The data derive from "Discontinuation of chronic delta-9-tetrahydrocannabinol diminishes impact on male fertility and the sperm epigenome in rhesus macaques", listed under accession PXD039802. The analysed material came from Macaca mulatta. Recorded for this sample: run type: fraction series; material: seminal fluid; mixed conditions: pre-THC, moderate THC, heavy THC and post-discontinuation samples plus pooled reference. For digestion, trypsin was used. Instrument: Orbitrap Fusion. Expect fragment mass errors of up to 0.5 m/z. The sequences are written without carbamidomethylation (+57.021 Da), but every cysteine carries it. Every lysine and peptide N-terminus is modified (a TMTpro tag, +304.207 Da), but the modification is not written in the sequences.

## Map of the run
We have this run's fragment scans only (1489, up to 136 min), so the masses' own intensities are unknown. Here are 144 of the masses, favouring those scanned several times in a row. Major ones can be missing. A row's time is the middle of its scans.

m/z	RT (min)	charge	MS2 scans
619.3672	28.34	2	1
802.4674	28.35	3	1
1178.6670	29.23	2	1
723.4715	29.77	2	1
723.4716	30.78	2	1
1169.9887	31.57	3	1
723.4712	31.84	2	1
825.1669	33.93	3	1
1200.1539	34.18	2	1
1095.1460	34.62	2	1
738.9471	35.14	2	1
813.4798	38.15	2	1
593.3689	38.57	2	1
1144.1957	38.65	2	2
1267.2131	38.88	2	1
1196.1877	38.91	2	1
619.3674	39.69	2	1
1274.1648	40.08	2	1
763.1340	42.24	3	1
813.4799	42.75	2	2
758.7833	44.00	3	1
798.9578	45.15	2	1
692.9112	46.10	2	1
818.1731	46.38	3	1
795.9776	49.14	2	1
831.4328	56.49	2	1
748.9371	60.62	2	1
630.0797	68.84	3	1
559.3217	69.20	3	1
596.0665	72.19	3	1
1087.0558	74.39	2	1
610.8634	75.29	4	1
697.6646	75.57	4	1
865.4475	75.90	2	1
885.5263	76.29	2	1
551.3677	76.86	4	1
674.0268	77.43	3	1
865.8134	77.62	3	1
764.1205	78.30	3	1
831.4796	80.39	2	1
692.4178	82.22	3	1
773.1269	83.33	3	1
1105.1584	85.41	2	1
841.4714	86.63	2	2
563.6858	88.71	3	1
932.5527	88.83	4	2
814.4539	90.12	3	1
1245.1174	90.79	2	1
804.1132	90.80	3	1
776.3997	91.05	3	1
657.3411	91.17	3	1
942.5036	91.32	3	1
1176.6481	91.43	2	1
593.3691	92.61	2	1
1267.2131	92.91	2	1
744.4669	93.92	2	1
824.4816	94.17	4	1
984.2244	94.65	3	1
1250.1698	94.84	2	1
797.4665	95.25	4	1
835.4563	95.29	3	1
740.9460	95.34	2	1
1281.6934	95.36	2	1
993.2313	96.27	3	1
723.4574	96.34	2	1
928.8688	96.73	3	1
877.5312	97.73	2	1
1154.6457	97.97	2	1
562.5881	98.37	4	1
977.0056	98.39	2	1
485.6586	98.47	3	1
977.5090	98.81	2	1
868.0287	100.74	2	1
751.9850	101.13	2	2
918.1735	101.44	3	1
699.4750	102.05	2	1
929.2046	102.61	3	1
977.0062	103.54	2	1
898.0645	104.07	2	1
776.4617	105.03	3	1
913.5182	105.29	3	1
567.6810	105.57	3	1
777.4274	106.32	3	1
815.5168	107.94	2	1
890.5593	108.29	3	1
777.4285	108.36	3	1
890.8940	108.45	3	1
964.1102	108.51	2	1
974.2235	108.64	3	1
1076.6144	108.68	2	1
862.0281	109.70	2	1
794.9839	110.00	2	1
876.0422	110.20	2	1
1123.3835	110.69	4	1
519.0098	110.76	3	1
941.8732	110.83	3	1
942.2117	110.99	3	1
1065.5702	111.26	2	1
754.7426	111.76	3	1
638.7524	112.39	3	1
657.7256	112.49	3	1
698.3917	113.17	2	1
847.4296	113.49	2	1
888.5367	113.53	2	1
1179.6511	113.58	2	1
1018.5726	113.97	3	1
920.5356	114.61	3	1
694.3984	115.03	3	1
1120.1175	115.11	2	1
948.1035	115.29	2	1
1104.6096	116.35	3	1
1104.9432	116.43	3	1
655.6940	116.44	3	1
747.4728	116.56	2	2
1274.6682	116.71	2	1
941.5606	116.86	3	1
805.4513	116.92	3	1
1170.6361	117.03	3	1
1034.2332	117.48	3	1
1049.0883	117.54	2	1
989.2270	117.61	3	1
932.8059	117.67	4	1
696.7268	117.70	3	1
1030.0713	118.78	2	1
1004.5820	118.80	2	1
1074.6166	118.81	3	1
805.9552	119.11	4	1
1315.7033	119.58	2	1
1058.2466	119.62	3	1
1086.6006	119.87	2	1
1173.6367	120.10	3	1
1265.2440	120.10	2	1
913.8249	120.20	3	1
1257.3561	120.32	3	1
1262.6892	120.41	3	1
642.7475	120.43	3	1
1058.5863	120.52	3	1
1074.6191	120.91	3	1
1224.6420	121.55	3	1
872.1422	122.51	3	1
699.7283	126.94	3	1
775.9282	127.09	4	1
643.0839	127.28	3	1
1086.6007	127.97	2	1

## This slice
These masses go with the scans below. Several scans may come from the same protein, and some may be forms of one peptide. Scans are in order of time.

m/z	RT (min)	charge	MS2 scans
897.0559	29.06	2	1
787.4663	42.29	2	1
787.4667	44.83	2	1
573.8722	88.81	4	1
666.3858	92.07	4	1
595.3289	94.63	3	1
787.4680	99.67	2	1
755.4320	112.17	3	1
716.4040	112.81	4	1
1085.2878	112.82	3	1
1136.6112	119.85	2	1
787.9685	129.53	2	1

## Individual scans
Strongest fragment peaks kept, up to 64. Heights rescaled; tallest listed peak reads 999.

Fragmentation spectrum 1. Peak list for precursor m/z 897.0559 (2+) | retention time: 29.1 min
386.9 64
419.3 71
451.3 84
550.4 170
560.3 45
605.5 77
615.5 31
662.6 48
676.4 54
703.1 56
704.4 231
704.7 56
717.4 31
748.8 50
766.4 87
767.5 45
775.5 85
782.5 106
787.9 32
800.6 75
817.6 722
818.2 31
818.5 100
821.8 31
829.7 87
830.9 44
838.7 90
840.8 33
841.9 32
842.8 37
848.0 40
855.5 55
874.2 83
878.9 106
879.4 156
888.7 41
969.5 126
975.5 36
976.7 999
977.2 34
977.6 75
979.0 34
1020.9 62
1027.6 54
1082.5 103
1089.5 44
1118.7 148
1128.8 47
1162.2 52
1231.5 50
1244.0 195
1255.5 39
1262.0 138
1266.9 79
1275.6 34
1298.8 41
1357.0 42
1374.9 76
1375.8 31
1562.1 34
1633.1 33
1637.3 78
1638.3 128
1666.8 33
Peptide call: NTLAIPLTDVK (very strong)
Source protein: Protein-glutamine gamma-glutamyltransferase 4 (TGM4, A0A5F8AHV0)
Ions assigned:
| m/z | ion |
|---|---|
| 451.3 | y1 +K |
| 550.4 | y2 +V |
| 766.4 | y4 +TD |
| 879.4 | y5 +L |
| 976.7 | y6 +P |
| 1089.5 | y7 +I |
| 1374.9 | y10 +TLA |
| 419.3 | b1 +N |
| 704.4 | b4 +TLA |
| 817.6 | b5 +I |
| 1027.6 | b7 +PL |
| 1128.8 | b8 +T |
| 1357.0 | y10-H2O |
| 615.5 | b3-H2O |
| 800.6 | b5-NH3 |
| 605.5 | a3 |
| 676.4 | a4 |
| 767.5 | y4 13C |
| 1375.8 | y10 13C |

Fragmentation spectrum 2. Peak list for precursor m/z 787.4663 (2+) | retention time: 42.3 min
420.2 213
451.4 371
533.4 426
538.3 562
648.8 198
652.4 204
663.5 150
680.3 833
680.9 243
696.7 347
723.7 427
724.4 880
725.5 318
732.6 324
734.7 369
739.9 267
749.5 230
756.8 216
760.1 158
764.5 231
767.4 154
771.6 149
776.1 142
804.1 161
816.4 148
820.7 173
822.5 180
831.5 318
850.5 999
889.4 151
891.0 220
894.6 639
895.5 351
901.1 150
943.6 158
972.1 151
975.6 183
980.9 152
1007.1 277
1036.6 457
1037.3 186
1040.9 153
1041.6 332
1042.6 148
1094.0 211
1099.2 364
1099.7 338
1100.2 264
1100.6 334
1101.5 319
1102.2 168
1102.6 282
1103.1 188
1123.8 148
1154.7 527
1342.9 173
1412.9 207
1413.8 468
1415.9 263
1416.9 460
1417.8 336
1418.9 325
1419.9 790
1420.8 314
Peptide call: DLFGIWSK (strong)
Source protein: acid phosphatase (ACP3, F7FVP6)
Ions assigned:
| m/z | ion |
|---|---|
| 451.4 | y1 +K |
| 538.3 | y2 +S |
| 724.4 | y3 +W |
| 894.6 | y5 +GI |
| 1041.6 | y6 +F |
| 1154.7 | y7 +L |
| 420.2 | b1 +D |
| 533.4 | b2 +L |
| 680.3 | b3 +F |
| 850.5 | b5 +GI |
| 1036.6 | b6 +W |
| 1123.8 | b7 +S |
| 652.4 | a3 |
| 822.5 | a5 |
| 725.5 | y3 13C |
| 895.5 | y5 13C |
| 1042.6 | y6 13C |

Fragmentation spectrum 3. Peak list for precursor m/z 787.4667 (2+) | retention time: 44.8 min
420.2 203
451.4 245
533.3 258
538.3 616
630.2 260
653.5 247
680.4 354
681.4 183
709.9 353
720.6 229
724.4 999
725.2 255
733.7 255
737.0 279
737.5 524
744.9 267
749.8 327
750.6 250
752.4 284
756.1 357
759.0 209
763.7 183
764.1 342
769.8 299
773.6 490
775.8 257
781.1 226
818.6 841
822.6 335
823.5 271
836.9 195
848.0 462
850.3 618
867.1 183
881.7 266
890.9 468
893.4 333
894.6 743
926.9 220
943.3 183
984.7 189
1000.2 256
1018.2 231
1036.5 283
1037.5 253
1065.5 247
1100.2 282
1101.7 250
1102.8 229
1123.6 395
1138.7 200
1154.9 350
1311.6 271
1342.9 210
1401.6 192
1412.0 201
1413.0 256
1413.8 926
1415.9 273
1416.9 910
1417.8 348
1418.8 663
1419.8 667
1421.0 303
The same precursor as scan 2, but 3 min later. Shared peaks include that scan's b5, b6, b7, y1, y2, y3, y5 and y7.
Peptide call: DLFGIWSK (strong)
Source protein: acid phosphatase (ACP3, F7FVP6)
Ions assigned:
| m/z | ion |
|---|---|
| 451.4 | y1 +K |
| 538.3 | y2 +S |
| 724.4 | y3 +W |
| 894.6 | y5 +GI |
| 1154.9 | y7 +LF |
| 420.2 | b1 +D |
| 533.3 | b2 +L |
| 680.4 | b3 +F |
| 737.5 | b4 +G |
| 850.3 | b5 +I |
| 1036.5 | b6 +W |
| 1123.6 | b7 +S |
| 681.4 | b3 13C |

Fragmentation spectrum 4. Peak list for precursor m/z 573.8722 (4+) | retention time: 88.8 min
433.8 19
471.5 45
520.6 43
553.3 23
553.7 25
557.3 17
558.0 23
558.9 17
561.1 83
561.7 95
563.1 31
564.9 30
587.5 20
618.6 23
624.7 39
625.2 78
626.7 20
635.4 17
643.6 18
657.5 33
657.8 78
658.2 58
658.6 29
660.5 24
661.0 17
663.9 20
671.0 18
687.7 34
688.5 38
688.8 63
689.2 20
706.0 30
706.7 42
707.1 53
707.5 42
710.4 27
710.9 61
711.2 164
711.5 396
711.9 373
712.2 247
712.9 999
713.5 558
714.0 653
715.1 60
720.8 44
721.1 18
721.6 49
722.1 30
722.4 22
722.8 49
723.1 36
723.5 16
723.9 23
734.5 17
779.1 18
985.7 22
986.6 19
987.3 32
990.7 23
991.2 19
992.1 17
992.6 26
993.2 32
Peptide call: KELKFVTLVFR (very weak)
Source protein: acid phosphatase (ACP3, F7FVP6), if the peptide is right
Ions assigned: none made

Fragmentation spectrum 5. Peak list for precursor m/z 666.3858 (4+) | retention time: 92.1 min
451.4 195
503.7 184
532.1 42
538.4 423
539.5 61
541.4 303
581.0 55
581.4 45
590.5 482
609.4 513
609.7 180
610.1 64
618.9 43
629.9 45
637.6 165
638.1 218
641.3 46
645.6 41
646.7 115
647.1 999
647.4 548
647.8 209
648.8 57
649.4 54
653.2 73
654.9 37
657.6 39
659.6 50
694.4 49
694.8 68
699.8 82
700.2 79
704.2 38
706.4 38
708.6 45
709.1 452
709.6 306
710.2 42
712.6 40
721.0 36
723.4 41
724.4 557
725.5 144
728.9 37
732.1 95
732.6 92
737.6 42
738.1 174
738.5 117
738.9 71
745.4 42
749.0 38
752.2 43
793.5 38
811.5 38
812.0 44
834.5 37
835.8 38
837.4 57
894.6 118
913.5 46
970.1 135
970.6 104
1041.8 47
Relative to scan 3, the neutral mass is about 1088.60 Da heavier. Recurring here: scan 3's y1, y2, y3 and y5.
Peptide call: LSGFHDKDLFGIWSK (very strong)
Source protein: acid phosphatase (ACP3, F7FVP6)
Ions assigned:
| m/z | ion |
|---|---|
| 451.4 | y1 +K |
| 538.4 | y2 +S |
| 724.4 | y3 +W |
| 894.6 | y5 +GI |
| 503.7 | b8^3 |
| 811.5 | b9^2 +L |
| 541.4 | b9^3 |
| 590.5 | b10^3 +F |
| 913.5 | b11^2 +G |
| 609.4 | b11^3 |
| 970.1 | b12^2 +I |
| 647.1 | b12^3 |
| 709.1 | b13^3 +W |
| 738.1 | b14^3 +S |
| 539.5 | y2 13C |
| 725.5 | y3 13C |

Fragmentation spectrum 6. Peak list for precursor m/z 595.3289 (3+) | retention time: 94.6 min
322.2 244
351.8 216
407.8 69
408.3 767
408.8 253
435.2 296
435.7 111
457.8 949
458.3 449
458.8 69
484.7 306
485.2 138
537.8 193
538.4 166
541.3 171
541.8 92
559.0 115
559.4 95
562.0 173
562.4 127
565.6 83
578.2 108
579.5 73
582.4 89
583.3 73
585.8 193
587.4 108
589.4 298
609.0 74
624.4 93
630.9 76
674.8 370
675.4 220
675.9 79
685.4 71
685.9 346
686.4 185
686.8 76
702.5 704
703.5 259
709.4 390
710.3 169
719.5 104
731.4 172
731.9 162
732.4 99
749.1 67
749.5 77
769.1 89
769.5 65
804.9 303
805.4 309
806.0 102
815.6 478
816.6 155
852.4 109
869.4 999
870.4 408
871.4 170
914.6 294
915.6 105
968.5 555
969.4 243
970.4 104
Peptide call: VGQLLVCNCIFR at M+1 (very strong)
Source protein: Protein-glutamine gamma-glutamyltransferase 4 (TGM4, A0A5F8AHV0)
Ions assigned:
| m/z | ion |
|---|---|
| 322.2 | y2 +FR |
| 709.4 | y5 +NCI |
| 869.4 | y6 +C |
| 968.5 | y7 +V |
| 484.7 | y7^2 |
| 541.3 | y8^2 +L |
| 589.4 | b3 +VGQ |
| 702.5 | b4 +L |
| 815.6 | b5 +L |
| 914.6 | b6 +V |
| 457.8 | b6^2 |
| 537.8 | b7^2 +C |
| 674.8 | b9^2 +NC |
| 731.4 | b10^2 +I |
| 804.9 | b11^2 +F |
| 685.4 | b4-NH3 |
| 585.8 | b8-H2O^2 |
| 435.2 | y3 or y6^2 |
| 703.5 | b4 13C |
| 710.3 | y5 13C |
| 816.6 | b5 13C |
| 870.4 | y6 13C |
| 915.6 | b6 13C |
| 969.4 | y7 13C |

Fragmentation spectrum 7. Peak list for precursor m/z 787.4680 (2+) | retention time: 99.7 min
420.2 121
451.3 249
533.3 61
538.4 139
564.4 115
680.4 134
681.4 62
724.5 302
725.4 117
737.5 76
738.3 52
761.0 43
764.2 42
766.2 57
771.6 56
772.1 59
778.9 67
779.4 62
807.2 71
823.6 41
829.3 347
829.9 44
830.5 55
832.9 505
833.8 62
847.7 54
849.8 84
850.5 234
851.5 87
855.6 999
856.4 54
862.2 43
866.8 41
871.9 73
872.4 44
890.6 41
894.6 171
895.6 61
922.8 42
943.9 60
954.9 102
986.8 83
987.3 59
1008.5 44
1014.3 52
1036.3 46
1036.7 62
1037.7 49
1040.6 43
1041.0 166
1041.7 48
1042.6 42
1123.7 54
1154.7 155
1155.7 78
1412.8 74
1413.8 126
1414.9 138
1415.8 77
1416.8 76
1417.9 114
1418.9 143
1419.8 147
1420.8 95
Same precursor as scan 3, but 55 min later. Shared peaks include that scan's b5, b6, b7, y1, y2, y3, y5 and y7.
Peptide call: DLFGIWSK (strong)
Source protein: acid phosphatase (ACP3, F7FVP6)
Ions assigned:
| m/z | ion |
|---|---|
| 451.3 | y1 +K |
| 538.4 | y2 +S |
| 724.5 | y3 +W |
| 894.6 | y5 +GI |
| 1041.7 | y6 +F |
| 1154.7 | y7 +L |
| 420.2 | b1 +D |
| 533.3 | b2 +L |
| 680.4 | b3 +F |
| 737.5 | b4 +G |
| 850.5 | b5 +I |
| 1036.7 | b6 +W |
| 1123.7 | b7 +S |
| 681.4 | b3 13C |
| 725.4 | y3 13C |
| 851.5 | b5 13C |
| 895.6 | y5 13C |
| 1037.7 | b6 13C |
| 1155.7 | y7 13C |

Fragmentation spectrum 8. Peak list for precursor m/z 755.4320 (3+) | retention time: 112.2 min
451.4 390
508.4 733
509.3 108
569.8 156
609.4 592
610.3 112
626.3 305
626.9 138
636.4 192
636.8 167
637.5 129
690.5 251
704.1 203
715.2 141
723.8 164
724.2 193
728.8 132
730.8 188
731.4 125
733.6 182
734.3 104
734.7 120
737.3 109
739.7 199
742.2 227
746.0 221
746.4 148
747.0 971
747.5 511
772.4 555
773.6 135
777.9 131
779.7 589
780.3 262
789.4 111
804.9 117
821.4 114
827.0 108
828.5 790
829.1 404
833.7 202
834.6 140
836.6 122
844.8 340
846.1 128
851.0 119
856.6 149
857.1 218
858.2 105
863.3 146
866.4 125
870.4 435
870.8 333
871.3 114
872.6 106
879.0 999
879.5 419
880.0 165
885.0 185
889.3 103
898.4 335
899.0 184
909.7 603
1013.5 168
Peptide call: VNISGSFELQLYTGK (strong)
Source protein: Protein-glutamine gamma-glutamyltransferase 4 (TGM4, A0A5F8AHV0)
Ions assigned:
| m/z | ion |
|---|---|
| 451.4 | y1 +K |
| 508.4 | y2 +G |
| 609.4 | y3 +T |
| 772.4 | y4 +Y |
| 1013.5 | y6 +QL |
| 569.8 | b8^2 |
| 626.3 | b9^2 +L |
| 747.0 | b11^2 +QL |
| 828.5 | b12^2 +Y |
| 879.0 | b13^2 +T |
| 690.5 | b10^2 or a4 |
| 509.3 | y2 13C |
| 610.3 | y3 13C |
| 773.6 | y4 13C |

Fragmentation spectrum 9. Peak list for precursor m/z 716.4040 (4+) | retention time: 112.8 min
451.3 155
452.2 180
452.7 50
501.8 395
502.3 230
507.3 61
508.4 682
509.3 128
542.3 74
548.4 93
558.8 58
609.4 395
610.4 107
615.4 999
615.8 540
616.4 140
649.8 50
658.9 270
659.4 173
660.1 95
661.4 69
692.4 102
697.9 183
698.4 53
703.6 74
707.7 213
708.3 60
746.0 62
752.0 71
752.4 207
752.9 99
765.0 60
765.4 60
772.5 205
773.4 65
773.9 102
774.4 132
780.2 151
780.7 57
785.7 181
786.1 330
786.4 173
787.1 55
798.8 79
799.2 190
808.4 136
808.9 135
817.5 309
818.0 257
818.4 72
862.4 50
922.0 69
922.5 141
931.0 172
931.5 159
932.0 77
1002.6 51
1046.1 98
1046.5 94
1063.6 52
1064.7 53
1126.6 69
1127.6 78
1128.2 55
Compared with scan 8, the neutral mass is about 598.31 Da heavier. Recurring here: scan 8's y1, y2, y3 and y4. Shifted by that mass, divided by the ion's charge: that scan's b11^2 to 1046.1 (b17^2 here), b12^2 to 1127.6 (b18^2 here).
Peptide call: TAALQNVNISGSFELQLYTGK (very strong)
Source protein: Protein-glutamine gamma-glutamyltransferase 4 (TGM4, A0A5F8AHV0)
Ions assigned:
| m/z | ion |
|---|---|
| 451.3 | y1 +K |
| 508.4 | y2 +G |
| 609.4 | y3 +T |
| 772.5 | y4 +Y |
| 1126.6 | y7 +LQL |
| 773.9 | y11^2 |
| 817.5 | y12^2 +S |
| 931.0 | y14^2 +NI |
| 548.4 | b3 +TAA |
| 661.4 | b4 +L |
| 1002.6 | b7 +QNV |
| 501.8 | b7^2 |
| 615.4 | b9^2 +NI |
| 658.9 | b10^2 +S |
| 1046.1 | b17^2 |
| 1127.6 | b18^2 +Y |
| 509.3 | y2 13C |
| 610.4 | y3 13C |
| 773.4 | y4 13C |

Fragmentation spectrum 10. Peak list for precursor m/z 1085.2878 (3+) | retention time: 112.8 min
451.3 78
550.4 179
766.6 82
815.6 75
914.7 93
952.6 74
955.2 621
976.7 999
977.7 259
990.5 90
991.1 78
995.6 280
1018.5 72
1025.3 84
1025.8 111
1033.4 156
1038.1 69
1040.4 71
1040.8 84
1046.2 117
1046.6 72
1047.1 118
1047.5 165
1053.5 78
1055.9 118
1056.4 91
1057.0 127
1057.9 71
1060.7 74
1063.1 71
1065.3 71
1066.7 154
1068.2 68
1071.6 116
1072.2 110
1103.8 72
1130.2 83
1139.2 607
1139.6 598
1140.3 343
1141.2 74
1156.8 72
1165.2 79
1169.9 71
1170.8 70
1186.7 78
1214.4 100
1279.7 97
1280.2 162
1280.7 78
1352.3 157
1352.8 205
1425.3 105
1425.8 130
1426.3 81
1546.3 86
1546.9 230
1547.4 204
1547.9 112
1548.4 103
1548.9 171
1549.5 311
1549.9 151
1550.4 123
Peptide call: VGQLLVCNCIFRNTLAIPLTDVK at M+1 (moderate); or VGQLLVCN(+0.98)CIFRNTLAIPLTDVK (very weak); or VGQLLVCNCIFRN(+0.98)TLAIPLTDVK (very weak)
Source protein: Protein-glutamine gamma-glutamyltransferase 4 (TGM4, A0A5F8AHV0)
Ions assigned, taking the likeliest candidate:
| m/z | ion |
|---|---|
| 451.3 | y1 +K |
| 550.4 | y2 +V |
| 766.6 | y4 +TD |
| 976.7 | y6 +PL |
| 1033.4 | y15^2 |
| 1425.3 | y22^2 |
| 815.6 | b5 |
| 914.7 | b6 +V |
| 990.5 | b14^2 |
| 1047.5 | b15^2 +L |
| 1139.2 | b17^2 +AI |
| 1352.3 | b21^2 |
| 1071.6 | y7-H2O |
| 1038.1 | b15-H2O^2 |
| 1130.2 | b17-H2O^2 |
| 1046.6 | a7 |
| 977.7 | y6 13C |

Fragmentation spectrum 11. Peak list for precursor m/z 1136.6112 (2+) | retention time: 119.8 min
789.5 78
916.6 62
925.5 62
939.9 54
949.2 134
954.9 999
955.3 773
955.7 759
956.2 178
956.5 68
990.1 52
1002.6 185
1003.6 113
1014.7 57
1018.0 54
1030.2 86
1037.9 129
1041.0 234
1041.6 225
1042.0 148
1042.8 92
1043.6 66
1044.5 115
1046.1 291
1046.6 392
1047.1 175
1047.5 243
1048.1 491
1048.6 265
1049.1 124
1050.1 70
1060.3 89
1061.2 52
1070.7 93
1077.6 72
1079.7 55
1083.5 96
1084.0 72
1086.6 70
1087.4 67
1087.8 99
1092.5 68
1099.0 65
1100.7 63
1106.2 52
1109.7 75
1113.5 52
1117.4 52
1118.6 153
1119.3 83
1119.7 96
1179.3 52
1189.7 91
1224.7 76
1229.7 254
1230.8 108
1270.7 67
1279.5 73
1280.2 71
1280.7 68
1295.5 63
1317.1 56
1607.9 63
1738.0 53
Peptide call: TAALQNVNISGSFELQLY (moderate)
Source protein: Protein-glutamine gamma-glutamyltransferase 4 (TGM4, A0A5F8AHV0), if the peptide is right
Ions assigned:
| m/z | ion |
|---|---|
| 1270.7 | y11 |
| 789.5 | b5 |
| 1002.6 | b7 +NV |
| 1229.7 | b9 +NI |
| 1607.9 | b13 |
| 1003.6 | b7 13C |
| 1230.8 | b9 13C |

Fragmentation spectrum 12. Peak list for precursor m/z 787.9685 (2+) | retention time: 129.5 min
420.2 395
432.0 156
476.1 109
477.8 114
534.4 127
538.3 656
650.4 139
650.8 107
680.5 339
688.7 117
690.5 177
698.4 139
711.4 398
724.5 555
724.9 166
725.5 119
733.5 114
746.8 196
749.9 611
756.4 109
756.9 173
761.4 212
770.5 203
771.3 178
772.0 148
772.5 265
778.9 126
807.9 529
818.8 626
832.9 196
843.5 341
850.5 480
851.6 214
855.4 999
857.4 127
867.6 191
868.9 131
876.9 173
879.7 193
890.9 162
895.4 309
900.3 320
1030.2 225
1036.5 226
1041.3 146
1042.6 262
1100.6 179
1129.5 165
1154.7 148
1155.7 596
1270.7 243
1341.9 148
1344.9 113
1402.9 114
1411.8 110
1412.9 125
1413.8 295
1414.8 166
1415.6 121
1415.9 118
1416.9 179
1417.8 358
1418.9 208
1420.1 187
Peptide call: DLFGIWSK at M+1 (strong)
Source protein: acid phosphatase (ACP3, F7FVP6)
Ions assigned:
| m/z | ion |
|---|---|
| 538.3 | y2 +SK |
| 724.5 | y3 +W |
| 1154.7 | y7 |
| 420.2 | b1 +D |
| 680.5 | b3 +LF |
| 850.5 | b5 +GI |
| 1036.5 | b6 +W |
| 851.6 | b5 13C |

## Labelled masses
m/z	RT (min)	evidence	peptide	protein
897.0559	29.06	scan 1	NTLAIPLTDVK	TGM4
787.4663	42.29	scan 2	DLFGIWSK	ACP3
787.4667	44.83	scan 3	DLFGIWSK	ACP3
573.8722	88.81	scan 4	KELKFVTLVFR (only a guess)	ACP3, if the peptide is right
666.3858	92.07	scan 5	LSGFHDKDLFGIWSK	ACP3
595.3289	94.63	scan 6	VGQLLVCNCIFR at M+1	TGM4
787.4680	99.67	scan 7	DLFGIWSK	ACP3
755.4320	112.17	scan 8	VNISGSFELQLYTGK	TGM4
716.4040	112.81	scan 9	TAALQNVNISGSFELQLYTGK	TGM4
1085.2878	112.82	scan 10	VGQLLVCNCIFRNTLAIPLTDVK at M+1 (modification uncertain)	TGM4
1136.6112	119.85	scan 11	TAALQNVNISGSFELQLY (uncertain)	TGM4, if the peptide is right
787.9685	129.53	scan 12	DLFGIWSK at M+1	ACP3

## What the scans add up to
- Scans 1, 6, 8, 9 and 10: 5 peptides of Protein-glutamine gamma-glutamyltransferase 4 (TGM4, A0A5F8AHV0). These scans cover residues 498-518 and 599-621 of its 684 residues. Scan 11 may belong here too.
- Scans 2, 3, 5, 7 and 12: 2 peptides of acid phosphatase (ACP3, F7FVP6). These scans cover residues 194-208 of its 418 residues. Scan 4 may belong here too.